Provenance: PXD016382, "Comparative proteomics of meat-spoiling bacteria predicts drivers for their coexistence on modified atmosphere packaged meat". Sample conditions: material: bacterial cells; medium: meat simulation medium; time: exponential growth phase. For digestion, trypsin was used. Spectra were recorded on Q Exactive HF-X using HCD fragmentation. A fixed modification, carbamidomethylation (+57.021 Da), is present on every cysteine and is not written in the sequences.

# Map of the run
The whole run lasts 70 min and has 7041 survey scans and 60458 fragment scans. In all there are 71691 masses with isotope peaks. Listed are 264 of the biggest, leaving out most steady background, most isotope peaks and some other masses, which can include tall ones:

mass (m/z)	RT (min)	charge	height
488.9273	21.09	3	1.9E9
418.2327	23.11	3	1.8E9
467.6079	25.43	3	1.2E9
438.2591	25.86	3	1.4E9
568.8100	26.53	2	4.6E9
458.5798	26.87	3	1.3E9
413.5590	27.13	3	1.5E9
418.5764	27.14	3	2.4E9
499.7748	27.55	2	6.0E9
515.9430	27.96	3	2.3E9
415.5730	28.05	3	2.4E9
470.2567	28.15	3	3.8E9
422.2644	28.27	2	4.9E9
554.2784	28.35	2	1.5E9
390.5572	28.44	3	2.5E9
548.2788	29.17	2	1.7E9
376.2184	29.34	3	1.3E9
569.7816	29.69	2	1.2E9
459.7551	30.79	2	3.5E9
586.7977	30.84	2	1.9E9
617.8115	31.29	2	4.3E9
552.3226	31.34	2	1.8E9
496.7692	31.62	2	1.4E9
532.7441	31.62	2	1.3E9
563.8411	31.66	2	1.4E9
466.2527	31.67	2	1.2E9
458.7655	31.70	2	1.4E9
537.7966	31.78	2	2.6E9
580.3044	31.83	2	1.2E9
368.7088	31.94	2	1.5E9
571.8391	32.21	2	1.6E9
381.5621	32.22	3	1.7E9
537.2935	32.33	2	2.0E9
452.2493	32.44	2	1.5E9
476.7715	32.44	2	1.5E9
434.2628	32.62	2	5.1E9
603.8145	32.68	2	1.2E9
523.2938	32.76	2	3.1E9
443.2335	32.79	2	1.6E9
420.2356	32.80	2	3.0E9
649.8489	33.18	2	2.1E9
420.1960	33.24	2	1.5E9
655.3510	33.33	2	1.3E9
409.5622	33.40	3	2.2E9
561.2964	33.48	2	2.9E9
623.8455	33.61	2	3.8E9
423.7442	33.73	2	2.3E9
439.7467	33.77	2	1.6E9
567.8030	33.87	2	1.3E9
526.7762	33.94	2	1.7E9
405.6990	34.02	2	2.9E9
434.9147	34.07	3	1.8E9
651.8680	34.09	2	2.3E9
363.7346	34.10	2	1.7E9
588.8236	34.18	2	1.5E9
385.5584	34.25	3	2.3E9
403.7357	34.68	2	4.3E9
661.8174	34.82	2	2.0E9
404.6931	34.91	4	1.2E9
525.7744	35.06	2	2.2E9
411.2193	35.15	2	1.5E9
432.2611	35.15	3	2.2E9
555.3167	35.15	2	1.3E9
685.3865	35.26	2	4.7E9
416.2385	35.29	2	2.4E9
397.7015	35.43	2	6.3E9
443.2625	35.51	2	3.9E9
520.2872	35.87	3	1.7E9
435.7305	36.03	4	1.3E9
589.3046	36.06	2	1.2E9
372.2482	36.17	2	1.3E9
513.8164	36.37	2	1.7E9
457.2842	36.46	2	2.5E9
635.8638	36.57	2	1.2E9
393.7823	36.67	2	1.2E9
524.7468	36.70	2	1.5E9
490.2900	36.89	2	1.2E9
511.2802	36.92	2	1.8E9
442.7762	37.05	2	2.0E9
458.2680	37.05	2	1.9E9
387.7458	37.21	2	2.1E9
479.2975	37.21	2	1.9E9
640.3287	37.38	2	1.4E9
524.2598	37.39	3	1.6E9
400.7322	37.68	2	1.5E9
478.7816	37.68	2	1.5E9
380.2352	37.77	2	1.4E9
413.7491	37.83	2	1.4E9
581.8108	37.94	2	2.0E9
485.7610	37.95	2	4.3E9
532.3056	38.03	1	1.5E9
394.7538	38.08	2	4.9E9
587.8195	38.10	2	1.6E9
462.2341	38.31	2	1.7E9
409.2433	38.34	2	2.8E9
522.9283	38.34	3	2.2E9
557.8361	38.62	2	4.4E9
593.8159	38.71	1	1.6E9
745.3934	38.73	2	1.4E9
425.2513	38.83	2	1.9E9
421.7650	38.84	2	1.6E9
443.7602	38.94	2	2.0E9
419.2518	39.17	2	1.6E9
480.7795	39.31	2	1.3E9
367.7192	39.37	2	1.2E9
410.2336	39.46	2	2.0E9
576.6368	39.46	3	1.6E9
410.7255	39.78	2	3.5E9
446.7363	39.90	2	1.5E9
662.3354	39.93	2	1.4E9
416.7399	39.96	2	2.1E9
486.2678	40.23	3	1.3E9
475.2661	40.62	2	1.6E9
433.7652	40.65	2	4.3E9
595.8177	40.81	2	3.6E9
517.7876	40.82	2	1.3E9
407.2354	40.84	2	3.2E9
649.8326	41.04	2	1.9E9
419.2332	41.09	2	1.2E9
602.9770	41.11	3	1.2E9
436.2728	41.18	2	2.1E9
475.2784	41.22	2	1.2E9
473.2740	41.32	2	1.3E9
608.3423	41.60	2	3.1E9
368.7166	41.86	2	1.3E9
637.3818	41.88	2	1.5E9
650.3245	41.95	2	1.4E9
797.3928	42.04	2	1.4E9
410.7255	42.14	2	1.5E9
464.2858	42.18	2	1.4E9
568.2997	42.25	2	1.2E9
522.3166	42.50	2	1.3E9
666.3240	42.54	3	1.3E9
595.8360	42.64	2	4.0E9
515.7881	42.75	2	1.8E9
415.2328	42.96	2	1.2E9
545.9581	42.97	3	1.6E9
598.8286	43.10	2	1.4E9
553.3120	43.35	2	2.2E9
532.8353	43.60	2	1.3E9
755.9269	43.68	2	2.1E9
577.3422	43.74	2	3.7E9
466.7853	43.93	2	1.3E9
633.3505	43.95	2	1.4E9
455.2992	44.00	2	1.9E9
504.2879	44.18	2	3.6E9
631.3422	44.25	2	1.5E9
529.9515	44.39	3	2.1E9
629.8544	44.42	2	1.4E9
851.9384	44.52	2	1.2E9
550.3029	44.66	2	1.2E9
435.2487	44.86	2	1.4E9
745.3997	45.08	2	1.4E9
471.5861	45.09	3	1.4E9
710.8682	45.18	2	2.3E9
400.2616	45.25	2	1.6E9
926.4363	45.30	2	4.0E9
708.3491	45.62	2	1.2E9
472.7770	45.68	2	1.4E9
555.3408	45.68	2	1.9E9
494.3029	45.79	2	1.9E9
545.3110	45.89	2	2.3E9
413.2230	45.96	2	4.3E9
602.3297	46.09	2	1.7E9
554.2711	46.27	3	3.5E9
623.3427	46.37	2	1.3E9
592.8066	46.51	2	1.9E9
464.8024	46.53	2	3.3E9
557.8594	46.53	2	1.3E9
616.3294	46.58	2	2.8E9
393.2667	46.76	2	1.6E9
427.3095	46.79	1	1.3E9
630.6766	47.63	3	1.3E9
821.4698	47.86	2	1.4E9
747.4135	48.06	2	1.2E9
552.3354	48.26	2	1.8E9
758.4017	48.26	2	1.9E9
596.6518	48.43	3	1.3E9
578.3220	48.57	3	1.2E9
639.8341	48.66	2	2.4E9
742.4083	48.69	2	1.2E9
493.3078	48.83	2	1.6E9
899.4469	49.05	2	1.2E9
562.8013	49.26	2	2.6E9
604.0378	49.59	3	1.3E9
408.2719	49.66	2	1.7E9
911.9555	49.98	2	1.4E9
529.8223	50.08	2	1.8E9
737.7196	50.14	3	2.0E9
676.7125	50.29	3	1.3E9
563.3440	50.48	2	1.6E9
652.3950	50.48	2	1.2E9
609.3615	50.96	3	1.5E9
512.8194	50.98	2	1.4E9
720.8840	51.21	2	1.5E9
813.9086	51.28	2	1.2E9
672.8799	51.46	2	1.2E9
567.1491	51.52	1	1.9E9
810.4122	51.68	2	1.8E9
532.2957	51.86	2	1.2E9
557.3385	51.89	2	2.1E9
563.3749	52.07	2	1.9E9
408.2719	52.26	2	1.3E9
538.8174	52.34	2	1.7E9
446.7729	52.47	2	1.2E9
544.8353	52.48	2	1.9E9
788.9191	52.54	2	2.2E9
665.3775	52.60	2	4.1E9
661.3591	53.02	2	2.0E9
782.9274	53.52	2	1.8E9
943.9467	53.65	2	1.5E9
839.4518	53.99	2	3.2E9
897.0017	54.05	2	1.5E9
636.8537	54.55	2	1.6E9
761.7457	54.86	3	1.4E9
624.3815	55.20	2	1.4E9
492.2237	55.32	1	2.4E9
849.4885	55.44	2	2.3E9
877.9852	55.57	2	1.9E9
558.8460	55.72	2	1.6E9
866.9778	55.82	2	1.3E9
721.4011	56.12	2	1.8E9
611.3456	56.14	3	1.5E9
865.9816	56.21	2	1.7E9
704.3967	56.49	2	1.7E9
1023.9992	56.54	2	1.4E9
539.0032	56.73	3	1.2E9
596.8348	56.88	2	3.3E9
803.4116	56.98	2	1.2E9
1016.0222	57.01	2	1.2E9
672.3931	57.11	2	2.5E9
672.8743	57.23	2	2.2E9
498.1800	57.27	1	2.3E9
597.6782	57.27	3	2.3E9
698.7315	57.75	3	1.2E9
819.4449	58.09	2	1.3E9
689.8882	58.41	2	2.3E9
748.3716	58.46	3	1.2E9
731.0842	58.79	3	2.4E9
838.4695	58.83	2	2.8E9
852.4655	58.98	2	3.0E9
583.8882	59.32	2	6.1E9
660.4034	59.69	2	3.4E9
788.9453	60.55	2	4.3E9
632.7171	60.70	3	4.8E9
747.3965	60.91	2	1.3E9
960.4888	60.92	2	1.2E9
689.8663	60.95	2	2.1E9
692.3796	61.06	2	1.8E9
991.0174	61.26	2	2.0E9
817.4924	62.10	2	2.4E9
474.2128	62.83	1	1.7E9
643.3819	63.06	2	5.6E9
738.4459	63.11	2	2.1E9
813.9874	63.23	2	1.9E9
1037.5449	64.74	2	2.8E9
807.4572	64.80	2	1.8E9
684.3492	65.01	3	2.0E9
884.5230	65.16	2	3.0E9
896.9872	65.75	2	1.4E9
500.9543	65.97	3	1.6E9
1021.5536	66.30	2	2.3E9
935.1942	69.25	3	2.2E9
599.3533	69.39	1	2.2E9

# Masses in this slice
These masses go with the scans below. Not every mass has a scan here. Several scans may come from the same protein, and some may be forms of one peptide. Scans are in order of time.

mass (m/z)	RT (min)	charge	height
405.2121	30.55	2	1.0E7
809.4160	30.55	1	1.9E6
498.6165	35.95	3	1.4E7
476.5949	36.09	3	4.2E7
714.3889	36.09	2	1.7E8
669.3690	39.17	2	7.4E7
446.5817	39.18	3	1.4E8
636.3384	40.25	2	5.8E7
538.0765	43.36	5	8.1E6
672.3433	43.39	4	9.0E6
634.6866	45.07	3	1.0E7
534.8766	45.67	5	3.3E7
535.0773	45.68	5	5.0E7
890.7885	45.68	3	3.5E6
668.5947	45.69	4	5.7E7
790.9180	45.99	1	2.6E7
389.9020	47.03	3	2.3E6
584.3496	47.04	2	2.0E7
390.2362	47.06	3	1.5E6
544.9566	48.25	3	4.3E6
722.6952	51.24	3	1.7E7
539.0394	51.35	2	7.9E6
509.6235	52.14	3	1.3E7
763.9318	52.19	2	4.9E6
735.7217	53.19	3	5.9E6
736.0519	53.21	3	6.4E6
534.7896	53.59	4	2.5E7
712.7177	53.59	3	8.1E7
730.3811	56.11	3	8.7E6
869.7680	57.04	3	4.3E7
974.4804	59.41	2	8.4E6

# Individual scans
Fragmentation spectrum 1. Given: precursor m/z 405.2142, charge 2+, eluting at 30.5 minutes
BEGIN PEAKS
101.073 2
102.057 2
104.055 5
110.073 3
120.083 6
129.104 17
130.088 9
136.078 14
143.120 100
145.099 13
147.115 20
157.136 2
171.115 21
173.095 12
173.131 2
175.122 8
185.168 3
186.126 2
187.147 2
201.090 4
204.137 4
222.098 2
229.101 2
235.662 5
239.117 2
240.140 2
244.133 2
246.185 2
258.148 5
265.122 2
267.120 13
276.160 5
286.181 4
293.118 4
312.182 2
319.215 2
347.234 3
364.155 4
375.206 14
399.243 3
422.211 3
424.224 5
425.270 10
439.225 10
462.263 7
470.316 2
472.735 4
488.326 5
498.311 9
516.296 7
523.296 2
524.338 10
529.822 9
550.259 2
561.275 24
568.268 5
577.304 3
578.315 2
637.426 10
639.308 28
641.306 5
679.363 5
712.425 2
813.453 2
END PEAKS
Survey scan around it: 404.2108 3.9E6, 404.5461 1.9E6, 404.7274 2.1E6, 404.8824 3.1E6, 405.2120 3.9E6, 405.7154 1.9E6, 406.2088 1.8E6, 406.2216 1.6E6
ID: GLAEYEK
Estimated probability: 0.90
Matched peaks:
| m/z | ion |
|---|---|
| 143.120 | a(2) |
| 639.308 | y(5) |
| 171.115 | b(2) |
| 147.115 | y(1) |
| 129.104 | y(1)-H2O |
| 136.078 | immonium Y |
| 439.225 | y(3) |
| 130.088 | y(1)-NH3 |
| 276.160 | y(2) |
| 258.148 | y(2)-H2O |
| 568.268 | y(4) |
| 201.090 | internal-AE |
| 364.155 | internal-AEY |
| 293.118 | internal-EY |
| 550.259 | y(4)-H2O |
| 265.122 | internal-EY-CO |
| 102.057 | immonium E |
Apparently also in the isolation window: TALVIHR (2+), giving b(2) 173.095, y(1) 175.122, b(3) 286.181, y(2) 312.182, y(3) 425.270, y(4) 524.338, y(5) 637.426

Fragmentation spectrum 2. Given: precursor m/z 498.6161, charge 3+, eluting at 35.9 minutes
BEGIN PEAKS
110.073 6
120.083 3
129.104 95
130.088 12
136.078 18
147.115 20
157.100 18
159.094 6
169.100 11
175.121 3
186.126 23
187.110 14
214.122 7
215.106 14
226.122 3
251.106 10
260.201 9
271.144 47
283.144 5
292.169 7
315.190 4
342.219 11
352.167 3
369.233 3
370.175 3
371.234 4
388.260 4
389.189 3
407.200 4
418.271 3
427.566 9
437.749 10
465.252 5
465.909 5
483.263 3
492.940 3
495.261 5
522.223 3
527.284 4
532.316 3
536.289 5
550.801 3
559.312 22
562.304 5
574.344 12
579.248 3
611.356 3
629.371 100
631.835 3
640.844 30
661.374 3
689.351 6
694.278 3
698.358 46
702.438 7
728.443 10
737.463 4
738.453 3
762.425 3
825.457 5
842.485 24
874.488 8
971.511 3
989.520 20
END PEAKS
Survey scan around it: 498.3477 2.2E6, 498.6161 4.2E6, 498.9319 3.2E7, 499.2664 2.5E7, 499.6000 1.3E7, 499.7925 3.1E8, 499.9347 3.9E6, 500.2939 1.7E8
ID: RLYEVTHTALYK
Estimated probability: 0.90
Matched peaks:
| m/z | ion |
|---|---|
| 129.104 | y(1)-H2O |
| 147.115 | y(1) |
| 136.078 | immonium Y |
| 130.088 | y(1)-NH3 |
| 292.169 | y(2)-H2O |
| 110.073 | immonium H |
| 536.289 | b(9) 2+ |
| 562.304 | b(4) |
| 527.284 | b(9)-H2O 2+ |
| 762.425 | b(6) |
| 492.940 | parent-NH3 3+ |
| 661.374 | b(5) |

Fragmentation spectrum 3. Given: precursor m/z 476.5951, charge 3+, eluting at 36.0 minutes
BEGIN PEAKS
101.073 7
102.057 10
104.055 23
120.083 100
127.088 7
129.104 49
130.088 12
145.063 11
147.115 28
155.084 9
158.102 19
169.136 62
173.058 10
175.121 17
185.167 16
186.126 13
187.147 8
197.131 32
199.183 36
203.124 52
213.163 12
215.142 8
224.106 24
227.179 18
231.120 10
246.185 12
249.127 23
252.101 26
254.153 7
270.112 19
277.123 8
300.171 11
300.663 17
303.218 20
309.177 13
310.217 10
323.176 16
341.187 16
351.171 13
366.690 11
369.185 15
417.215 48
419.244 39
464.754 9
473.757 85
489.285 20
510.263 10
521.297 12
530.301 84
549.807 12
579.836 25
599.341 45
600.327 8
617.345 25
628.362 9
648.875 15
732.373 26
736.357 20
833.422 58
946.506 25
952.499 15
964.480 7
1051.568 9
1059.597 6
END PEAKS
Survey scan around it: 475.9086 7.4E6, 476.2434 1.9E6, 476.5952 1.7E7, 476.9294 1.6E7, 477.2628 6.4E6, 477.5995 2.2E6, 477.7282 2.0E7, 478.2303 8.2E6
ID: DGPVILTDQGEKR
Estimated probability: 0.99
Matched peaks:
| m/z | ion |
|---|---|
| 473.757 | y(8) 2+ |
| 530.301 | y(9) 2+ |
| 169.136 | internal-PV-CO |
| 833.422 | y(7) |
| 417.215 | y(7) 2+ |
| 419.244 | y(11) 3+ |
| 199.183 | internal-IL-CO |
| 197.131 | internal-PV |
| 252.101 | b(3)-H2O |
| 732.373 | y(6) |
| 946.506 | y(8) |
| 579.836 | y(10) 2+ |
| 617.345 | y(5) |
| 489.285 | y(4) |
| 303.218 | y(2) |
| 270.112 | b(3) |
| 227.179 | internal-IL |
| 300.663 | y(5)-NH3 2+ |
| 175.121 | y(1) |
| 341.187 | a(4) |
| 185.167 | internal-VI-CO |
| 369.185 | b(4) |
| 351.171 | b(4)-H2O |
| 309.177 | y(5) 2+ |
| 521.297 | y(9)-H2O 2+ |
| 213.163 | internal-VI |
| 366.690 | y(6) 2+ |
| 145.063 | a(2) |
| 300.171 | y(5)-H2O 2+ |
| 102.057 | immonium E |
| 173.058 | b(2) |
| 310.217 | internal-PVI |
| 628.362 | y(11) 2+ |
| 155.084 | internal-GP |
| 464.754 | y(8)-H2O 2+ |
| 215.142 | internal-LT |
| 187.147 | internal-LT-CO |
| 254.153 | internal-GPV |
| 127.088 | internal-GP-CO |
| 101.073 | immonium Q |
| 1059.597 | y(9) |

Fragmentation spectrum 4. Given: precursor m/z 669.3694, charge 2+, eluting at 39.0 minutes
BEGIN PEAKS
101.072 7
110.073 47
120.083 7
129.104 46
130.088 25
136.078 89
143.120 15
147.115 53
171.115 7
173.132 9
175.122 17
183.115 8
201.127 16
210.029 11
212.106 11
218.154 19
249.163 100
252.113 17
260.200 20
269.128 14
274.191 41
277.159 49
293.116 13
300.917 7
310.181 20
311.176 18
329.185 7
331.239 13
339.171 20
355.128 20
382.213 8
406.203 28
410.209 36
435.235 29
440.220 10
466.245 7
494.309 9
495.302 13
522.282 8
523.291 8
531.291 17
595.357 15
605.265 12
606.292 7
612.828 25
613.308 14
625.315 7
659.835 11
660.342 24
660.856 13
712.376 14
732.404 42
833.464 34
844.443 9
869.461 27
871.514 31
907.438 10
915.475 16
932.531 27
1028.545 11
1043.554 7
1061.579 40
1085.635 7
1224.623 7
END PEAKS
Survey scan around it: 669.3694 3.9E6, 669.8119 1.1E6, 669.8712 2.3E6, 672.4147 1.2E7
ID: LYEVTHTALYK
Estimated probability: 0.99
Matched peaks:
| m/z | ion |
|---|---|
| 249.163 | a(2) |
| 136.078 | immonium Y |
| 147.115 | y(1) |
| 277.159 | b(2) |
| 110.073 | immonium H |
| 129.104 | y(1)-H2O |
| 732.404 | y(6) |
| 1061.579 | y(9) |
| 833.464 | y(7) |
| 406.203 | b(3) |
| 932.531 | y(8) |
| 612.828 | y(10) 2+ |
| 130.088 | y(1)-NH3 |
| 310.181 | y(2) |
| 531.291 | y(9) 2+ |
| 201.127 | internal-VT |
| 915.475 | b(8) |
| 595.357 | y(5) |
| 293.116 | internal-YE |
| 660.856 | parent-NH3 2+ |
| 1028.545 | b(9) |
| 173.132 | internal-VT-CO |
| 494.309 | y(4) |
| 844.443 | b(7) |
| 183.115 | internal-VT-H2O |
| 522.282 | y(9)-H2O 2+ |
| 1043.554 | y(9)-H2O |

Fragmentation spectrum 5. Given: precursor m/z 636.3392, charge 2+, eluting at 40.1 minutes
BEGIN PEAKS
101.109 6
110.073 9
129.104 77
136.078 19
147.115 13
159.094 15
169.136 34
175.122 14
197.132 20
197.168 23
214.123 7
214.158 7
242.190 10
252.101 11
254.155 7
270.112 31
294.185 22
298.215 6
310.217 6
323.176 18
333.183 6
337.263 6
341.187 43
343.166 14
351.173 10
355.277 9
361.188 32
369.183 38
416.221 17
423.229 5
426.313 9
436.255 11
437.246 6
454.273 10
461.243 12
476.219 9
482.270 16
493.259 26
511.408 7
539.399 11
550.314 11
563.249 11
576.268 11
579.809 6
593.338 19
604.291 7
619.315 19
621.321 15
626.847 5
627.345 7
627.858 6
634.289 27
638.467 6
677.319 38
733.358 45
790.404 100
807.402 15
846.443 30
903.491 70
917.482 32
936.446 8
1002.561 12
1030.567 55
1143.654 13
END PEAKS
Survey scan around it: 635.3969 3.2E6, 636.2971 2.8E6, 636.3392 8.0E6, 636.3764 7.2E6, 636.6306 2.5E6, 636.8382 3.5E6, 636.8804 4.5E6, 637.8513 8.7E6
Against scan 3, this peptide measures about 156.10 Da lighter. Recurring here: scan 3's b(3) and b(4). Moved by the same mass: that scan's y(2) to 147.115 (y(1) here), y(4) to 333.183 (y(3) here), y(5) to 461.243 (y(4) here), y(6) to 576.268 (y(5) here), y(7) to 677.319 (y(6) here).
ID: DGPVILTDQGEK
Estimated probability: 0.99
Matched peaks:
| m/z | ion |
|---|---|
| 790.404 | y(7) |
| 129.104 | y(1)-H2O |
| 903.491 | y(8) |
| 341.187 | a(4) |
| 677.319 | y(6) |
| 369.183 | b(4) |
| 270.112 | b(3) |
| 482.270 | b(5) |
| 147.115 | y(1) |
| 461.243 | y(4) |
| 1002.561 | y(9) |
| 576.268 | y(5) |
| 252.101 | b(3)-H2O |
| 550.314 | y(10) 2+ |
| 351.173 | b(4)-H2O |
| 454.273 | a(5) |
| 254.155 | internal-GPV |
| 310.217 | internal-PVI |
| 333.183 | y(3) |
| 101.109 | immonium K |

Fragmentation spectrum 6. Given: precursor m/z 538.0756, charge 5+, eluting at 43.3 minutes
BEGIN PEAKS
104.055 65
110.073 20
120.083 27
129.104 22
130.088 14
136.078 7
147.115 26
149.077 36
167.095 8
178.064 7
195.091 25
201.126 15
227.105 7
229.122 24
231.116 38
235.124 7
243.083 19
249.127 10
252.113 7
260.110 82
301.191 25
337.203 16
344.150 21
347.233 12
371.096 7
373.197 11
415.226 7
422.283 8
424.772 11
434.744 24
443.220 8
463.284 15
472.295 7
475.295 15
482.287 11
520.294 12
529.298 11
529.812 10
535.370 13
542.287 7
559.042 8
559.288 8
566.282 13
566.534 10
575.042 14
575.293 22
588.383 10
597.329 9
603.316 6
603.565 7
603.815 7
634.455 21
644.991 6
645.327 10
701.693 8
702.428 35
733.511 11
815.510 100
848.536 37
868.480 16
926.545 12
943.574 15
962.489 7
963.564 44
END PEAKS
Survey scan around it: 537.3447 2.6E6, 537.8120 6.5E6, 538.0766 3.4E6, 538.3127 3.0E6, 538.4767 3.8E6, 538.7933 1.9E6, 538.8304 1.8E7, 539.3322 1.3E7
ID: EFIGHGIGPTM[Oxidation]HEAPEVPHYGLPGK
Estimated probability: 0.90
Matched peaks:
| m/z | ion |
|---|---|
| 104.055 | immonium M |
| 120.083 | immonium F |
| 147.115 | y(1) |
| 301.191 | y(3) |
| 434.744 | y(8) 2+ |
| 129.104 | y(1)-H2O |
| 110.073 | immonium H |
| 868.480 | y(8) |
| 130.088 | y(1)-NH3 |
| 566.282 | b(5)-H2O |
| 249.127 | a(2) |
| 645.327 | y(18) 3+ isotope |
| 597.329 | y(11) 2+ |
| 701.693 | y(20) 3+ |
| 136.078 | immonium Y |
| 252.113 | internal-GHG |
| 644.991 | y(18) 3+ |
Apparently also in the isolation window: IDDVVLFKK (2+), giving b(2) 229.122, b(3) 344.150, y(3) 422.283, b(4) 443.220, y(4) 535.370, b(5) 542.287, y(6) 733.511, y(7) 848.536, y(8) 963.564

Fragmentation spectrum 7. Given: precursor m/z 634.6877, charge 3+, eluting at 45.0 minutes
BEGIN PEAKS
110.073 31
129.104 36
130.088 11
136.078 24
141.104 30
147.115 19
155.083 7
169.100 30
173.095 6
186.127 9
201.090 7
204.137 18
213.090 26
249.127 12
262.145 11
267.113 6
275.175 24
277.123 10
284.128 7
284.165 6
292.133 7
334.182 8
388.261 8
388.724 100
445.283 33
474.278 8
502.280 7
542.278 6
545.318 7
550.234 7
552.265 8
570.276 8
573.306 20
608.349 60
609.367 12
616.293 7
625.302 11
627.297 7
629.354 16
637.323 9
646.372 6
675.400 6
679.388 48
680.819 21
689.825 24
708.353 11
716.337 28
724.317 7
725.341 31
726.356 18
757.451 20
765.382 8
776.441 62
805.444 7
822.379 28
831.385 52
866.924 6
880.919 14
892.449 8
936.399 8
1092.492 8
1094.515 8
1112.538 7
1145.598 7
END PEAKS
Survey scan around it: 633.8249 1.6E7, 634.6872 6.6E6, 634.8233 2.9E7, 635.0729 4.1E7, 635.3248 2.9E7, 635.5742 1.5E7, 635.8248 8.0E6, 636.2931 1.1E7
ID: LRDMIKPGVTTWEIDK
Estimated probability: 0.90
Matched peaks:
| m/z | ion |
|---|---|
| 129.104 | y(1)-H2O |
| 757.451 | b(6) |
| 573.306 | y(10) 2+ |
| 147.115 | y(1) |
| 629.354 | b(5) |
| 262.145 | y(2) |
| 130.088 | y(1)-NH3 |
| 892.449 | y(7) |
| 1145.598 | y(10) |
Apparently also in the isolation window: EFVGHGVGPTMHEAPDVPAYGLAGK (4+), giving y(2) 204.137, y(3) 275.175, b(2) 277.123, y(4) 388.261, y(5) 445.283, b(5) 570.276, y(6) 608.349, b(6) 627.297, y(7) 679.388, y(8) 776.441, b(11) 1112.538

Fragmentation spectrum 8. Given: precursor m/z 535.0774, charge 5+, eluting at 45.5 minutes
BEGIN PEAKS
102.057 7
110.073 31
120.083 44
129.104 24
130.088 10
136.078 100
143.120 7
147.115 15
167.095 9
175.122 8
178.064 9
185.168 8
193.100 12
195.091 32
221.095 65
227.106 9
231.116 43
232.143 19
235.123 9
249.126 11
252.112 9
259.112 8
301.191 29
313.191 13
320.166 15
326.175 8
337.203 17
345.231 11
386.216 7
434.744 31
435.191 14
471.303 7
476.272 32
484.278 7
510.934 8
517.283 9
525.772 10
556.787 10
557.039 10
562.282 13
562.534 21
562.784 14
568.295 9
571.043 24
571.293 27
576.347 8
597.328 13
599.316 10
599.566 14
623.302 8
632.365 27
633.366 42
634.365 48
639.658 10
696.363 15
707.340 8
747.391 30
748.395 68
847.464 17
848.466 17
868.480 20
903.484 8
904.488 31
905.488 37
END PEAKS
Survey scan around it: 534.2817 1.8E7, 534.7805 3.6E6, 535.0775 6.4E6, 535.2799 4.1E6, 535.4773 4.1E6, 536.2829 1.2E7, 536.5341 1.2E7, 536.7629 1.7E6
ID: EFIGHGIGPTMHEAPEVPHYGLPGK with an M+1 precursor
Estimated probability: 0.90
Matched peaks:
| m/z | ion |
|---|---|
| 136.078 | immonium Y |
| 634.365 | y(6) |
| 120.083 | immonium F |
| 110.073 | immonium H |
| 434.744 | y(8) 2+ |
| 301.191 | y(3) |
| 129.104 | y(1)-H2O |
| 868.480 | y(8) |
| 696.363 | y(20) 3+ |
| 147.115 | y(1) |
| 597.328 | y(11) 2+ |
| 249.126 | a(2) |
| 639.658 | y(18) 3+ |
| 130.088 | y(1)-NH3 |
| 252.112 | internal-GHG |
| 568.295 | internal-PHYGL |
| 326.175 | internal-PEV |
| 510.934 | y(14) 3+ |
| 623.302 | b(6)-H2O |
| 259.112 | b(2)-H2O |
| 484.278 | y(9) 2+ |
| 386.216 | y(7) 2+ |
| 471.303 | y(5) |
| 102.057 | a(1) |

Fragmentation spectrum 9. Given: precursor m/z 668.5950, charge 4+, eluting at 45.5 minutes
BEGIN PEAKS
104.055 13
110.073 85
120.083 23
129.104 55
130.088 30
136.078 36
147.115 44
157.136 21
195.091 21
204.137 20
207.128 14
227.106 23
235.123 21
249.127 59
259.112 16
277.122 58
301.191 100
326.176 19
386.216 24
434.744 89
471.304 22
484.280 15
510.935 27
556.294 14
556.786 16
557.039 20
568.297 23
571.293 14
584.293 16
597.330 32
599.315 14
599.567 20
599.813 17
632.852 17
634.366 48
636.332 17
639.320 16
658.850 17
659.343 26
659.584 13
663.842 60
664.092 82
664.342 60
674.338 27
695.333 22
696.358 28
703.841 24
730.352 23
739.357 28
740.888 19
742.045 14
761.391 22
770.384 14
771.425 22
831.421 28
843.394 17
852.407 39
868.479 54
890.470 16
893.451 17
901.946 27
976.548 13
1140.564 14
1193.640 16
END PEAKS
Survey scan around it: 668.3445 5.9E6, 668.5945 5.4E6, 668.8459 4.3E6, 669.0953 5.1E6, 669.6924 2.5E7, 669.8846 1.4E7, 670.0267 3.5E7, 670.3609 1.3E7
ID: EFIGHGIGPTMHEAPEVPHYGLPGK with an M+1 precursor
Estimated probability: 0.99
Matched peaks:
| m/z | ion |
|---|---|
| 301.191 | y(3) |
| 434.744 | y(8) 2+ |
| 110.073 | immonium H |
| 664.092 | parent-NH3 4+ |
| 664.342 | parent-NH3 4+ isotope |
| 663.842 | parent-H2O 4+ |
| 249.127 | a(2) |
| 277.122 | b(2) |
| 129.104 | y(1)-H2O |
| 868.479 | y(8) |
| 634.366 | y(6) |
| 147.115 | y(1) |
| 852.407 | b(16) 2+ |
| 136.078 | immonium Y |
| 597.330 | y(11) 2+ |
| 130.088 | y(1)-NH3 |
| 739.357 | b(14) 2+ |
| 831.421 | y(15) 2+ |
| 696.358 | y(20) 3+ |
| 510.935 | y(14) 3+ |
| 901.946 | b(17) 2+ |
| 703.841 | b(13) 2+ |
| 386.216 | y(7) 2+ |
| 120.083 | immonium F |
| 568.297 | internal-PHYGL |
| 730.352 | b(14)-H2O 2+ |
| 227.106 | internal-PE |
| 471.304 | y(5) |
| 771.425 | y(7) |
| 195.091 | internal-GH |
| 235.123 | internal-PH |
| 204.137 | y(2) |
| 599.567 | y(23) 4+ isotope |
| 326.176 | internal-PEV |
| 632.852 | y(12) 2+ |
| 599.813 | y(23) 4+ 2nd isotope |
| 843.394 | b(16)-H2O 2+ |
| 1193.640 | y(11) |
| 584.293 | b(5) |
| 890.470 | b(9)-H2O |
| 259.112 | b(2)-H2O |
| 639.320 | b(12) 2+ |
| 484.280 | y(9) 2+ |
| 556.294 | a(5) |
| 742.045 | y(21) 3+ |
| 207.128 | internal-PH-CO |
| 599.315 | y(23) 4+ |
| 1140.564 | b(11) |
| 104.055 | immonium M |

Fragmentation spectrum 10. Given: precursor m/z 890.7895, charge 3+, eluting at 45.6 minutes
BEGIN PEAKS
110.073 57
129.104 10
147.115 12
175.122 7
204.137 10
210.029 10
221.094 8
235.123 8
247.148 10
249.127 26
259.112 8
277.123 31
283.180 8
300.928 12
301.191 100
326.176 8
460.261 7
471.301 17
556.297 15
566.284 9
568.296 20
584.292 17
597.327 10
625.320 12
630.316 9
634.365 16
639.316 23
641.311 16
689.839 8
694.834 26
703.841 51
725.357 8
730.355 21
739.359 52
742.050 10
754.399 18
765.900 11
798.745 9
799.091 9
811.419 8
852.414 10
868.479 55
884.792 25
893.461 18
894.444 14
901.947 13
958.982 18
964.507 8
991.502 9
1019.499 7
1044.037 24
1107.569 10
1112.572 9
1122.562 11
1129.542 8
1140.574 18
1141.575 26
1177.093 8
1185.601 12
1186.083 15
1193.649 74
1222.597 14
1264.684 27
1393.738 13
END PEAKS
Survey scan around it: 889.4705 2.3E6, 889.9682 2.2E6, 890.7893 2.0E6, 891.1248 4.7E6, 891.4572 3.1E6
Against scan 6, this peptide measures about 15.99 Da lighter. Shared peaks include scan 6's y(1), y(3), y(8) and y(11) 2+.
ID: EFIGHGIGPTMHEAPEVPHYGLPGK
Estimated probability: 0.99
Matched peaks:
| m/z | ion |
|---|---|
| 301.191 | y(3) |
| 1193.649 | y(11) |
| 110.073 | immonium H |
| 868.479 | y(8) |
| 739.359 | b(14) 2+ |
| 703.841 | b(13) 2+ |
| 277.123 | b(2) |
| 1264.684 | y(12) |
| 694.834 | b(13)-H2O 2+ |
| 249.127 | a(2) |
| 884.792 | parent-H2O 3+ |
| 1044.037 | y(20) 2+ |
| 639.316 | b(12) 2+ |
| 730.355 | b(14)-H2O 2+ |
| 568.296 | internal-PHYGL |
| 958.982 | y(18) 2+ |
| 1140.574 | b(11) |
| 754.399 | b(7) |
| 584.292 | b(5) |
| 471.301 | y(5) |
| 634.365 | y(6) |
| 641.311 | b(6) |
| 556.297 | a(5) |
| 1393.738 | y(13) |
| 901.947 | b(17) 2+ |
| 1185.601 | b(22) 2+ |
| 147.115 | y(1) |
| 765.900 | y(14) 2+ |
| 1122.562 | b(11)-H2O |
| 852.414 | b(16) 2+ |
| 597.327 | y(11) 2+ |
| 129.104 | y(1)-H2O |
| 204.137 | y(2) |
| 630.316 | b(12)-H2O 2+ |
| 566.284 | b(5)-H2O |
| 1112.572 | y(21) 2+ |
| 991.502 | b(10)-H2O |
| 283.180 | y(3)-H2O |
| 326.176 | internal-PEV |
| 221.094 | internal-YG |
| 811.419 | b(8) |
| 235.123 | internal-PH |
| 259.112 | b(2)-H2O |

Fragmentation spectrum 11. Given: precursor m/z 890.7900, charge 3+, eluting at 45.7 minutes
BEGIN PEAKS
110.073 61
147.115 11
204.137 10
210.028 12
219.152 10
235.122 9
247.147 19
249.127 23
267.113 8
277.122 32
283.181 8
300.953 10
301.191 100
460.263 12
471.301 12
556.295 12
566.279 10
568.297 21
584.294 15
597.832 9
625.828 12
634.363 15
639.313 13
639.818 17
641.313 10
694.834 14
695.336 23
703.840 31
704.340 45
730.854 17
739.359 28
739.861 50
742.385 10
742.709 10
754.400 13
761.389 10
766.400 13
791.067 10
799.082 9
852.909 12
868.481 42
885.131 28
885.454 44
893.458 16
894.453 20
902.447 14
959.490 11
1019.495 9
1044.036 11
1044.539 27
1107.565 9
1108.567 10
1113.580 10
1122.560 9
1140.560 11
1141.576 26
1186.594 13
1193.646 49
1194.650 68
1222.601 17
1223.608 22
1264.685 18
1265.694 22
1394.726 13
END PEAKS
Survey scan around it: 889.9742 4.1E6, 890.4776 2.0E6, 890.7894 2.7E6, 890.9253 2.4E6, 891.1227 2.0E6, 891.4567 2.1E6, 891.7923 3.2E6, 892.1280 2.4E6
Same precursor as scan 10 and at about the same time. Recurring here: that scan's y(2), y(3), y(5), y(6), y(8), y(11), y(12) and y(20) 2+.
ID: EFIGHGIGPTMHEAPEVPHYGLPGK
Estimated probability: 0.99
Matched peaks:
| m/z | ion |
|---|---|
| 301.191 | y(3) |
| 1194.650 | y(11) isotope |
| 110.073 | immonium H |
| 739.861 | b(14) 2+ isotope |
| 1193.646 | y(11) |
| 704.340 | b(13) 2+ isotope |
| 868.481 | y(8) |
| 277.122 | b(2) |
| 703.840 | b(13) 2+ |
| 739.359 | b(14) 2+ |
| 1044.539 | y(20) 2+ isotope |
| 695.336 | b(13)-H2O 2+ isotope |
| 249.127 | a(2) |
| 1265.694 | y(12) isotope |
| 568.297 | internal-PHYGL |
| 1264.685 | y(12) |
| 639.818 | b(12) 2+ isotope |
| 634.363 | y(6) |
| 584.294 | b(5) |
| 694.834 | b(13)-H2O 2+ |
| 754.400 | b(7) |
| 639.313 | b(12) 2+ |
| 471.301 | y(5) |
| 556.295 | a(5) |
| 147.115 | y(1) |
| 1140.560 | b(11) |
| 1044.036 | y(20) 2+ |
| 204.137 | y(2) |
| 641.313 | b(6) |
| 566.279 | b(5)-H2O |
| 1122.560 | b(11)-H2O |
| 235.122 | internal-PH |
| 267.113 | internal-HE |
| 283.181 | y(3)-H2O |

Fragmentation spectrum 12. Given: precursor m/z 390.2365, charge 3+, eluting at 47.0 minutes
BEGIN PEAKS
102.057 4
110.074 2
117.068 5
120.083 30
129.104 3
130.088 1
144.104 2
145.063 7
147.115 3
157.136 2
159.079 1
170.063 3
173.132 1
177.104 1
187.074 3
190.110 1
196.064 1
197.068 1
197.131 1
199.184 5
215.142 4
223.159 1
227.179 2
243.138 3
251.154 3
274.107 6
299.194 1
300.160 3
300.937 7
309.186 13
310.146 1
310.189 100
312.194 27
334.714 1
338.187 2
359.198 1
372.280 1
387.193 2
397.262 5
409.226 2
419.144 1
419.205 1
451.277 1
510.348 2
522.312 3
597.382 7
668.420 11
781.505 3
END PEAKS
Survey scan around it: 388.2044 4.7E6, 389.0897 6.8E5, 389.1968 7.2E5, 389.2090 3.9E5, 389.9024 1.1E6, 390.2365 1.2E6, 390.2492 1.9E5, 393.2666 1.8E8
ID: SGELLASIHIK with an M+1 precursor
Estimated probability: 0.99
Matched peaks:
| m/z | ion |
|---|---|
| 668.420 | y(6) |
| 597.382 | y(5) |
| 145.063 | b(2) |
| 274.107 | b(3) |
| 117.068 | a(2) |
| 397.262 | y(3) |
| 102.057 | immonium E |
| 147.115 | y(1) |
| 781.505 | y(7) |
| 129.104 | y(1)-H2O |
| 387.193 | b(4) |
| 510.348 | y(4) |
| 110.074 | immonium H |
| 130.088 | y(1)-NH3 |
| 299.194 | y(5) 2+ |
| 359.198 | a(4) |
| 334.714 | y(6) 2+ |

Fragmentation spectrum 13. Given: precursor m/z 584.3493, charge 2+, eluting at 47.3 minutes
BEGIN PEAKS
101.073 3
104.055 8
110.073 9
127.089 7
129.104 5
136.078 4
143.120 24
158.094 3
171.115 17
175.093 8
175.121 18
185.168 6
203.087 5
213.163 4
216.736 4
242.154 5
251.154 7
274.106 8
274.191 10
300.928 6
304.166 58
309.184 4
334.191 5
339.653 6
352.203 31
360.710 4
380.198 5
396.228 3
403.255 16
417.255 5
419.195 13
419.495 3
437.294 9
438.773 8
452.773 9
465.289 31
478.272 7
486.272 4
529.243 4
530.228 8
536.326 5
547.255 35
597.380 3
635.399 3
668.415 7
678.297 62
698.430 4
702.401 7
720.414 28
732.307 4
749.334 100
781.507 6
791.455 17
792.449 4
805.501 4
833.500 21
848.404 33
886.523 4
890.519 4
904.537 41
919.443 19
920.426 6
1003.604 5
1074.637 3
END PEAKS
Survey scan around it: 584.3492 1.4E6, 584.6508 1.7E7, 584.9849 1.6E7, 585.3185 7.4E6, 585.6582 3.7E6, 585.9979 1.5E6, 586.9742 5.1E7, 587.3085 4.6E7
ID: SGELLASIHIK
Estimated probability: 0.90
Matched peaks:
| m/z | ion |
|---|---|
| 110.073 | immonium H |
| 274.106 | b(3) |
| 668.415 | y(6) |
| 781.507 | y(7) |
| 597.380 | y(5) |

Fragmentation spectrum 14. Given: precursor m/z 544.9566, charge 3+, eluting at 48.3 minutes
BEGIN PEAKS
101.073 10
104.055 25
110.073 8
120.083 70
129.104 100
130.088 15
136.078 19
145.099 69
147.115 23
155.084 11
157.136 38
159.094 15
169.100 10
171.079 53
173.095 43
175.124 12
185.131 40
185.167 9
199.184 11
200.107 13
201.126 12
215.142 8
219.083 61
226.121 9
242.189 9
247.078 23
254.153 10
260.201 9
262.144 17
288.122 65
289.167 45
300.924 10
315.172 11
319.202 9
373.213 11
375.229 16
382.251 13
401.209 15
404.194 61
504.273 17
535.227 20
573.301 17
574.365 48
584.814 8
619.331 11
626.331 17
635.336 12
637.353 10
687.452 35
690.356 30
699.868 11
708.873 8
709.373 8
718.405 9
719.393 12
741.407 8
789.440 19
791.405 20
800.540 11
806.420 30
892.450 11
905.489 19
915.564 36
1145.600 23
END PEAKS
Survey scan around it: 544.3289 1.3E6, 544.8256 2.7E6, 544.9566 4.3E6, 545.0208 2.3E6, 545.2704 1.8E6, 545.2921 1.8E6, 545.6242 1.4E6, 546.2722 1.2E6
Relative to scan 7, this peptide measures about 269.19 Da lighter. Recurring here: that scan's y(1), y(2), y(7), y(10) and y(10) 2+.
ID: DMIKPGVTTWEIDK
Estimated probability: 0.99
Matched peaks:
| m/z | ion |
|---|---|
| 129.104 | y(1)-H2O |
| 219.083 | a(2) |
| 690.356 | y(5) |
| 104.055 | immonium M |
| 1145.600 | y(10) |
| 147.115 | y(1) |
| 247.078 | b(2) |
| 791.405 | y(6) |
| 504.273 | y(4) |
| 262.144 | y(2) |
| 573.301 | y(10) 2+ |
| 375.229 | y(3) |
| 159.094 | immonium W |
| 130.088 | y(1)-NH3 |
| 382.251 | internal-KPGV |
| 892.450 | y(7) |
| 254.153 | internal-PGV |
| 637.353 | y(11) 2+ |
| 741.407 | b(7) |
Apparently also in the isolation window: TADLISVQIK (2+), giving b(2) 173.095, y(2) 260.201, b(3) 288.122, b(4) 401.209, y(5) 574.365, y(6) 687.452, y(7) 800.540, y(8) 915.564

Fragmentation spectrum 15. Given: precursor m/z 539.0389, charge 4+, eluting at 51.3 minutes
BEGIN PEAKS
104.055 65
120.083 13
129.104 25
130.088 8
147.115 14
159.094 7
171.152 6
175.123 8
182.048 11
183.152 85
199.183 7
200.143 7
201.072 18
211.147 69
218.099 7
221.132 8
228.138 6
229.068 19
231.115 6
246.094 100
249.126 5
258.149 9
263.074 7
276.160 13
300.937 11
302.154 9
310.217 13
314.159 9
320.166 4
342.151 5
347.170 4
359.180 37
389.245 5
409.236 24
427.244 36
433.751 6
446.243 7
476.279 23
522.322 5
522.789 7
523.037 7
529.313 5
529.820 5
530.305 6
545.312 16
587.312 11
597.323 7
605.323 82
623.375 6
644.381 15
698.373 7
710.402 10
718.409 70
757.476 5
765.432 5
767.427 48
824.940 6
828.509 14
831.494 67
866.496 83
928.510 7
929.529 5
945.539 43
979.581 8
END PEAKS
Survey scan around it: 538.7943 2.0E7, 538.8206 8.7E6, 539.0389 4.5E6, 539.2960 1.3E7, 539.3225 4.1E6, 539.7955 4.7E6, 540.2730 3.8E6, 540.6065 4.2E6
ID: DM[Oxidation]IKPGVTTWEIDKFVEK with an M+1 precursor
Estimated probability: 0.80
Lower-ranked matches: something unlisted 0.20
Matched peaks:
| m/z | ion |
|---|---|
| 104.055 | immonium M |
| 945.539 | y(16) 2+ |
| 129.104 | y(1)-H2O |
| 147.115 | y(1) |
| 120.083 | immonium F |
| 276.160 | y(2) |
| 258.149 | y(2)-H2O |
| 130.088 | y(1)-NH3 |
| 159.094 | immonium W |
| 698.373 | y(11) 2+ |
| 523.037 | parent-CH4SO 4+ isotope |
| 263.074 | b(2) |
| 522.789 | parent-CH4SO 4+ |
| 597.323 | y(9) 2+ |
| 824.940 | y(14) 2+ |
| 765.432 | y(6) |

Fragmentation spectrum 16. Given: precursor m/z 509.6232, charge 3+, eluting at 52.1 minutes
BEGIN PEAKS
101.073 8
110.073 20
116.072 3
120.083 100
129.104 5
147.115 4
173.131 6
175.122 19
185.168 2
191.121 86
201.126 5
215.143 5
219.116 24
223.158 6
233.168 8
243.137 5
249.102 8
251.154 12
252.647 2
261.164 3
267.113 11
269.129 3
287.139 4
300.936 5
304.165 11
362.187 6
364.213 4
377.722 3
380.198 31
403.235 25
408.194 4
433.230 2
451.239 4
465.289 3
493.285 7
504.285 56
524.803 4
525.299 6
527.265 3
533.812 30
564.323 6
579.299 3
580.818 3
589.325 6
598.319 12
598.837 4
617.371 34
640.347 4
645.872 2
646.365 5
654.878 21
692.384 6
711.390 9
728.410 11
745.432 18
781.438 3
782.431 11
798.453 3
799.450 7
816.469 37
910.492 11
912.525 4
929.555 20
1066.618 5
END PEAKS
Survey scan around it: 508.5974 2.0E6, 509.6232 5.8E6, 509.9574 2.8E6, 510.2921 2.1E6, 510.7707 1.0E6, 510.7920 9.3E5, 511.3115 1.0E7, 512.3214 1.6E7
ID: AFIEHLAQLTVER
Estimated probability: 0.99
Matched peaks:
| m/z | ion |
|---|---|
| 120.083 | immonium F |
| 191.121 | a(2) |
| 504.285 | y(4) |
| 816.469 | y(7) |
| 617.371 | y(5) |
| 380.198 | internal-IEH |
| 533.812 | y(9) 2+ |
| 403.235 | y(3) |
| 219.116 | b(2) |
| 654.878 | y(11) 2+ |
| 929.555 | y(8) |
| 110.073 | immonium H |
| 175.122 | y(1) |
| 745.432 | y(6) |
| 251.154 | internal-HL |
| 910.492 | b(8) |
| 782.431 | b(7) |
| 728.410 | y(12) 2+ |
| 267.113 | internal-EH |
| 304.165 | y(2) |
| 711.390 | b(6) |
| 101.073 | immonium Q |
| 233.168 | internal-FI-CO |
| 249.102 | internal-EH-H2O |
| 493.285 | internal-IEHL |
| 799.450 | y(7)-NH3 |
| 223.158 | internal-HL-CO |
| 525.299 | y(9)-NH3 2+ |
| 589.325 | y(10)-H2O 2+ |
| 173.131 | internal-TV-CO |
| 362.187 | internal-IEH-H2O |
| 646.365 | y(11)-NH3 2+ |
| 215.143 | internal-LT |
| 1066.618 | y(9) |
| 201.126 | internal-TV |
| 243.137 | internal-IE |
| 524.803 | y(9)-H2O 2+ |
| 451.239 | internal-EHLA |
| 364.213 | y(6)-H2O 2+ |
| 912.525 | y(8)-NH3 |
| 287.139 | y(2)-NH3 |
| 527.265 | internal-FIEH |
| 798.453 | y(7)-H2O |
| 261.164 | internal-FI |
| 252.647 | y(4) 2+ |
| 645.872 | y(11)-H2O 2+ |

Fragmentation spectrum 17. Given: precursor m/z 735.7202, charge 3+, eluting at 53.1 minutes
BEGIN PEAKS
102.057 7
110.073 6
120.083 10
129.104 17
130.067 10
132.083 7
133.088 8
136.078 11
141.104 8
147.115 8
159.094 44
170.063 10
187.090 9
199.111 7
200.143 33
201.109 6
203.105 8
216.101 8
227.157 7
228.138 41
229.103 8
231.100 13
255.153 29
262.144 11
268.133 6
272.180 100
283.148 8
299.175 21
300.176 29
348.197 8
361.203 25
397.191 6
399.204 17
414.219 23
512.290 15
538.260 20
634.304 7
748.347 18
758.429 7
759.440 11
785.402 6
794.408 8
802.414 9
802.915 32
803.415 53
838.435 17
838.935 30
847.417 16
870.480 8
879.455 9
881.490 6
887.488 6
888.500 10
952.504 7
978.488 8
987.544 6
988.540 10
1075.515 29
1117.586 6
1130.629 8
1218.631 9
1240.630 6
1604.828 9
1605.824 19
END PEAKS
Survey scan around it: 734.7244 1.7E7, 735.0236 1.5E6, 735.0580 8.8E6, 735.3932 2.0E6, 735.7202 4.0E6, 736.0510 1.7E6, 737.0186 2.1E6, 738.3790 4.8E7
ID: LKEGM[Oxidation]VITIEPMVNTGDWR
Estimated probability: 0.90
Matched peaks:
| m/z | ion |
|---|---|
| 159.094 | immonium W |
| 1075.515 | y(9) |
| 361.203 | y(2) |
| 538.260 | y(9) 2+ |
| 748.347 | y(6) |
| 847.417 | y(7) |
| 888.500 | b(8) |
| 1130.629 | b(10) |
| 870.480 | b(8)-H2O |
| 102.057 | immonium E |
| 634.304 | y(5) |
Apparently also in the isolation window: WINIAPTSTTETQFVLHDK (3+), giving y(1) 147.115, y(2) 262.144, b(2) 300.176, y(3) 399.204, b(3) 414.219, y(4) 512.290, y(6) 758.429, y(8) 987.544

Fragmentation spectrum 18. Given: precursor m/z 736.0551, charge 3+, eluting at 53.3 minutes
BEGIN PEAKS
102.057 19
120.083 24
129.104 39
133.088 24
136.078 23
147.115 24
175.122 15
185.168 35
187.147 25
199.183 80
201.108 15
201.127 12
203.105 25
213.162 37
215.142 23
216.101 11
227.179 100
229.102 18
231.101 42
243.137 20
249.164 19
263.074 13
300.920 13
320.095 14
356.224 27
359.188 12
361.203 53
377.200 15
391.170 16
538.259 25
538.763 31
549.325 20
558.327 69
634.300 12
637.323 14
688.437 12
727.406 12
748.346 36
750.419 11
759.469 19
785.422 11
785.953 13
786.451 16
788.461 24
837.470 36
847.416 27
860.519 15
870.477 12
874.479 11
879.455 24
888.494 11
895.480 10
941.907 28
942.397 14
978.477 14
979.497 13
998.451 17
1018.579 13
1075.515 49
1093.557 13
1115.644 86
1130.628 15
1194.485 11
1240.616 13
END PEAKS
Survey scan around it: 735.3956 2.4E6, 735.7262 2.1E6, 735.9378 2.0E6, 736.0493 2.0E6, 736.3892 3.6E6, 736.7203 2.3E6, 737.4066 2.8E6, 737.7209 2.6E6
ID: LKEGM[Oxidation]VITIEPMVNTGDWR with an M+1 precursor
Estimated probability: 0.90
Matched peaks:
| m/z | ion |
|---|---|
| 361.203 | y(2) |
| 1075.515 | y(9) |
| 748.346 | y(6) |
| 538.763 | y(9) 2+ isotope |
| 847.416 | y(7) |
| 538.259 | y(9) 2+ |
| 102.057 | immonium E |
| 175.122 | y(1) |
| 1130.628 | b(10) |
| 634.300 | y(5) |
| 870.477 | b(8)-H2O |
| 888.494 | b(8) |

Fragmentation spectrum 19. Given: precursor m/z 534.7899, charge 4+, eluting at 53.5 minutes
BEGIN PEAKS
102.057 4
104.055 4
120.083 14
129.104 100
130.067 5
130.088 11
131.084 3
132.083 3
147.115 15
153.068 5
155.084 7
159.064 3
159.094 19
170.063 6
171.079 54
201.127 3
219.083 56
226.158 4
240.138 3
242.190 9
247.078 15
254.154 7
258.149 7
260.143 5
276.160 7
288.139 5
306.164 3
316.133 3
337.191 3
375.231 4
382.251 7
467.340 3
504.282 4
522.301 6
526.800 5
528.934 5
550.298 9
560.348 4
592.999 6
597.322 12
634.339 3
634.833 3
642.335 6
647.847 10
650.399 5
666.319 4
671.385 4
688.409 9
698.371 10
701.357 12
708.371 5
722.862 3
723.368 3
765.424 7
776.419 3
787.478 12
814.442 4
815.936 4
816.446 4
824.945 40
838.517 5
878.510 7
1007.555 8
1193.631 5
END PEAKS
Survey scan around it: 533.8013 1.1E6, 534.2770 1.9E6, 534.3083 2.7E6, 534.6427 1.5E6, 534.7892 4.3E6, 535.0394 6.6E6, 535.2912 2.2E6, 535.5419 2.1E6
Against scan 14, this peptide measures about 503.28 Da heavier. Recurring here: scan 14's b(2) and y(1). Shifted by that mass, divided by the ion's charge: scan 14's y(2) to 765.424 (y(6) here), y(3) to 878.510 (y(7) here), y(4) to 1007.555 (y(8) here), y(5) to 1193.631 (y(9) here), y(10) 2+ to 824.945 (y(14) 2+ here).
ID: DMIKPGVTTWEIDKFVEK
Estimated probability: 0.99
Matched peaks:
| m/z | ion |
|---|---|
| 129.104 | y(1)-H2O |
| 219.083 | a(2) |
| 824.945 | y(14) 2+ |
| 159.094 | immonium W |
| 247.078 | b(2) |
| 147.115 | y(1) |
| 120.083 | immonium F |
| 597.322 | y(9) 2+ |
| 130.088 | y(1)-NH3 |
| 647.847 | y(10) 2+ |
| 698.371 | y(11) 2+ |
| 550.298 | y(14) 3+ |
| 242.190 | internal-IK |
| 1007.555 | y(8) |
| 878.510 | y(7) |
| 765.424 | y(6) |
| 276.160 | y(2) |
| 254.154 | internal-PGV |
| 155.084 | internal-PG |
| 382.251 | internal-KPGV |
| 258.149 | y(2)-H2O |
| 592.999 | y(15) 3+ |
| 522.301 | y(4) |
| 642.335 | b(6) |
| 650.399 | y(5) |
| 260.143 | internal-TW-CO |
| 288.139 | internal-TW |
| 1193.631 | y(9) |
| 504.282 | y(8) 2+ |
| 104.055 | immonium M |
| 102.057 | immonium E |
| 375.231 | y(3) |
| 815.936 | y(14)-H2O 2+ |
| 226.158 | internal-KP |
| 201.127 | internal-VT |
| 316.133 | internal-WE |
| 776.419 | y(13) 2+ |
Apparently also in the isolation window: KDTLNEIVQNLSVK (3+), giving y(5) 560.348, y(6) 688.409, b(6) 701.357, y(7) 787.478, b(7) 814.442

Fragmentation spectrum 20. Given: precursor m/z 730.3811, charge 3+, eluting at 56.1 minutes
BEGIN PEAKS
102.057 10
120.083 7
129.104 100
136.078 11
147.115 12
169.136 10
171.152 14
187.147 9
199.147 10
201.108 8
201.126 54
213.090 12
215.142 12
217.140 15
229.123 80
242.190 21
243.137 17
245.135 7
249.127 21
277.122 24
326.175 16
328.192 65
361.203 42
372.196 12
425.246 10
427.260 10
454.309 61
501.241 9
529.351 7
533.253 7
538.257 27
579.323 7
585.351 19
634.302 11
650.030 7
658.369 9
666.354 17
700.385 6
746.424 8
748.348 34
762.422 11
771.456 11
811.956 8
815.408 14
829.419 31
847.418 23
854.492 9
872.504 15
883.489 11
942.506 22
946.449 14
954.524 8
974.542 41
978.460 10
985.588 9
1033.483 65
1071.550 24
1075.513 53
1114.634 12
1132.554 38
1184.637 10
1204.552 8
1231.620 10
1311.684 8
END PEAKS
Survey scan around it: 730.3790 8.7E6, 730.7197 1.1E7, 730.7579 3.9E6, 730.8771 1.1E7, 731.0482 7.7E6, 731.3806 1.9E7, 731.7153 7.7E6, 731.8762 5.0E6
Compared with scan 17, the neutral mass is about 16.02 Da lighter. Shared peaks include scan 17's y(2), y(5), y(6), y(7), y(9) and y(9) 2+. Moved by the same mass: that scan's b(10) to 1114.634.
ID: LKEGMVITIEPMVNTGDWR
Estimated probability: 0.90
Matched peaks:
| m/z | ion |
|---|---|
| 1075.513 | y(9) |
| 361.203 | y(2) |
| 748.348 | y(6) |
| 538.257 | y(9) 2+ |
| 847.418 | y(7) |
| 242.190 | b(2) |
| 872.504 | b(8) |
| 1114.634 | b(10) |
| 372.196 | internal-VNTG |
| 634.302 | y(5) |
| 771.456 | b(7) |
| 102.057 | immonium E |
| 978.460 | y(8) |
| 854.492 | b(8)-H2O |
| 658.369 | b(6) |
| 985.588 | b(9) |
| 1204.552 | y(10) |
| 533.253 | y(4) |
Apparently also in the isolation window: DIVVSMDDMPPLK (2+), giving y(1) 147.115, b(2) 229.123, b(3) 328.192, b(4) 427.260, y(4) 454.309, y(5) 585.351, y(7) 815.408, y(8) 946.449, y(9) 1033.483, y(10) 1132.554, y(11) 1231.620

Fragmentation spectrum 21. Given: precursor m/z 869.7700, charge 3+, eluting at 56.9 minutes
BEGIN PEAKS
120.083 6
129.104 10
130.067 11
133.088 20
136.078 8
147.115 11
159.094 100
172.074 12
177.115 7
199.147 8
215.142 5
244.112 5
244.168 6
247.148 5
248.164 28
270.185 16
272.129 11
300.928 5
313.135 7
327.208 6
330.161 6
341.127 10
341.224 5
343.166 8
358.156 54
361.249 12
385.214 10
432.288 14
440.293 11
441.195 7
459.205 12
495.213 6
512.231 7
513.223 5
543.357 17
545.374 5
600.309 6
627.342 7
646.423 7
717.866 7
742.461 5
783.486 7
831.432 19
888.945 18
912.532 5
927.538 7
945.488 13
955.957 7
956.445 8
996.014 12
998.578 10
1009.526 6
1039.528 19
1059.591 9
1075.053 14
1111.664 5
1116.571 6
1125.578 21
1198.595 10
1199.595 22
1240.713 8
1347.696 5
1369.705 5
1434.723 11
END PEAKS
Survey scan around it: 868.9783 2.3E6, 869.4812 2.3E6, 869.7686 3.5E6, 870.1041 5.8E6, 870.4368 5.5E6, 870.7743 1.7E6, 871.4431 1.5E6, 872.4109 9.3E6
ID: NGWTASTIDGGLSCQFEHTLAITK
Estimated probability: 0.99
Matched peaks:
| m/z | ion |
|---|---|
| 159.094 | immonium W |
| 358.156 | b(3) |
| 248.164 | y(2) |
| 1125.578 | y(21) 2+ |
| 1039.528 | y(19) 2+ |
| 831.432 | y(15) 2+ |
| 888.945 | y(16) 2+ |
| 1075.053 | y(20) 2+ |
| 432.288 | y(4) |
| 945.488 | y(17) 2+ |
| 996.014 | y(18) 2+ |
| 172.074 | b(2) |
| 361.249 | y(3) |
| 459.205 | b(4) |
| 147.115 | y(1) |
| 1434.723 | y(12) |
| 129.104 | y(1)-H2O |
| 341.127 | b(3)-NH3 |
| 1059.591 | y(9) |
| 343.166 | internal-IDGG |
| 783.486 | y(7) |
| 512.231 | b(5)-H2O |
| 441.195 | b(4)-H2O |
| 646.423 | y(6) |
| 717.866 | y(12) 2+ |
| 120.083 | immonium F |
| 330.161 | a(3) |
| 1116.571 | y(21)-H2O 2+ |
| 1347.696 | y(11) |
| 215.142 | internal-TI |
| 545.374 | y(5) |
| 244.112 | internal-GW |
| 912.532 | y(8) |

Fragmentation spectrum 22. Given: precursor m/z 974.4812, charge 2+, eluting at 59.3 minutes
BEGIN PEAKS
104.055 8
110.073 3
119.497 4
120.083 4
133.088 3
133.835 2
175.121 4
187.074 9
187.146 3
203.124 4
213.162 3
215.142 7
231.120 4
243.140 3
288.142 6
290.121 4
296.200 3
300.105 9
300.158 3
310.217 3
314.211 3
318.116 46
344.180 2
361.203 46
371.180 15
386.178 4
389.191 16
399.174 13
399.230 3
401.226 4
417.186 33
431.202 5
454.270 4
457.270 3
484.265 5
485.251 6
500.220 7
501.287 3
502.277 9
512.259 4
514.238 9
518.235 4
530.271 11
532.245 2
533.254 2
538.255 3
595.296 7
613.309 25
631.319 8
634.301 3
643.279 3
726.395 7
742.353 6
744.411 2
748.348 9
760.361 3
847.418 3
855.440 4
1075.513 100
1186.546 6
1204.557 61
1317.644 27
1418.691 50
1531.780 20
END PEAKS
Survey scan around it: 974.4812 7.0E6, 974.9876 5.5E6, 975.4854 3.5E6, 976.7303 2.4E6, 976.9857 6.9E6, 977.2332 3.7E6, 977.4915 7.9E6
Compared with scan 20, the neutral mass is about 241.17 Da lighter. The peaks in common include that scan's y(2), y(4), y(5), y(6), y(7), y(9), y(9) 2+ and y(10). Moved by the same mass: scan 20's b(6) to 417.186 (b(4) here), b(7) to 530.271 (b(5) here), b(8) to 631.319 (b(6) here), b(9) to 744.411 (b(7) here).
ID: EGMVITIEPMVNTGDWR
Estimated probability: 0.99
Matched peaks:
| m/z | ion |
|---|---|
| 1075.513 | y(9) |
| 1204.557 | y(10) |
| 1418.691 | y(12) |
| 318.116 | b(3) |
| 361.203 | y(2) |
| 417.186 | b(4) |
| 1317.644 | y(11) |
| 613.309 | b(6)-H2O |
| 1531.780 | y(13) |
| 389.191 | a(4) |
| 399.174 | b(4)-H2O |
| 530.271 | b(5) |
| 300.105 | b(3)-H2O |
| 187.074 | b(2) |
| 502.277 | a(5) |
| 748.348 | y(6) |
| 631.319 | b(6) |
| 104.055 | immonium M |
| 726.395 | b(7)-H2O |
| 215.142 | internal-IT |
| 288.142 | internal-GMV |
| 1186.546 | y(10)-H2O |
| 512.259 | b(5)-H2O |
| 290.121 | a(3) |
| 231.120 | internal-MV |
| 401.226 | internal-GMVI |
| 175.121 | y(1) |
| 855.440 | b(8)-H2O |
| 203.124 | internal-MV-CO |
| 847.418 | y(7) |
| 296.200 | internal-VIT-H2O |
| 314.211 | internal-VIT |
| 538.255 | y(9) 2+ |
| 634.301 | y(5) |
| 213.162 | internal-VI |
| 187.146 | internal-IT-CO |
| 457.270 | internal-ITIE |
| 533.254 | y(4) |
| 344.180 | y(2)-NH3 |
| 744.411 | b(7) |

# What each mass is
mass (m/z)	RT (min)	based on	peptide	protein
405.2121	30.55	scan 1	GLAEYEK	N-acetyltransferase (A0A1D2LUK0)
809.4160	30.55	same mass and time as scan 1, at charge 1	GLAEYEK	N-acetyltransferase (A0A1D2LUK0)
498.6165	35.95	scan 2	RLYEVTHTALYK	mapA
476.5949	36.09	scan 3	DGPVILTDQGEKR	mapA
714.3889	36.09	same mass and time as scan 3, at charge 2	DGPVILTDQGEKR	mapA
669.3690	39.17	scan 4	LYEVTHTALYK	mapA
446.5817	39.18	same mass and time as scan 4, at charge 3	LYEVTHTALYK	mapA
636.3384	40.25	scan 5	DGPVILTDQGEK	mapA
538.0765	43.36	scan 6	EFIGHGIGPTM[Oxidation]HEAPEVPHYGLPGK	mapA
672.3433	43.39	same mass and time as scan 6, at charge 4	EFIGHGIGPTM[Oxidation]HEAPEVPHYGLPGK	mapA
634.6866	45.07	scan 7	LRDMIKPGVTTWEIDK	mapA
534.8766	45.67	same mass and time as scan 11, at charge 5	EFIGHGIGPTMHEAPEVPHYGLPGK	mapA
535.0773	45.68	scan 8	EFIGHGIGPTMHEAPEVPHYGLPGK with an M+1 precursor	mapA
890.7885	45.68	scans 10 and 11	EFIGHGIGPTMHEAPEVPHYGLPGK	mapA
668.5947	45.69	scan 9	EFIGHGIGPTMHEAPEVPHYGLPGK with an M+1 precursor	mapA
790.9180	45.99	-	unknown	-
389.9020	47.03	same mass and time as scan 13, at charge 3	SGELLASIHIK	mapA
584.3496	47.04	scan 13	SGELLASIHIK	mapA
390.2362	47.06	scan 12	SGELLASIHIK with an M+1 precursor	mapA
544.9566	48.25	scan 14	DMIKPGVTTWEIDK	mapA
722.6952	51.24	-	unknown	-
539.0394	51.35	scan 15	DM[Oxidation]IKPGVTTWEIDKFVEK with an M+1 precursor (uncertain)	mapA, if the peptide is right
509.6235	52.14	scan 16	AFIEHLAQLTVER	N-acetyltransferase (A0A1D2LUK0)
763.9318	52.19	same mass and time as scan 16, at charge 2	AFIEHLAQLTVER	N-acetyltransferase (A0A1D2LUK0)
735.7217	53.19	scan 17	LKEGM[Oxidation]VITIEPMVNTGDWR	mapA
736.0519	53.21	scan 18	LKEGM[Oxidation]VITIEPMVNTGDWR with an M+1 precursor	mapA
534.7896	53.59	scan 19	DMIKPGVTTWEIDKFVEK	mapA
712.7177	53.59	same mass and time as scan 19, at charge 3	DMIKPGVTTWEIDKFVEK	mapA
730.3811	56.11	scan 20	LKEGMVITIEPMVNTGDWR	mapA
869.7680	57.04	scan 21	NGWTASTIDGGLSCQFEHTLAITK	mapA
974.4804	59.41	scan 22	EGMVITIEPMVNTGDWR	mapA

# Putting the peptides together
- Scans 1 and 16: 2 peptides of N-acetyltransferase (CNY62_00750, A0A1D2LUK0). These scans cover residues 25-31 and 102-114 of its 165 residues.
- Scans 2, 3, 4, 5, 6, 7, 8, 9, 10, 11, 12, 13, 14, 17, 18, 19, 20, 21 and 22: 12 peptides of Methionine aminopeptidase (mapA, A0A2X0QEF2). These scans cover residues 19-49, 124-135, 167-191, 195-213 and 219-255 of its 255 residues. Scan 15 may belong here too.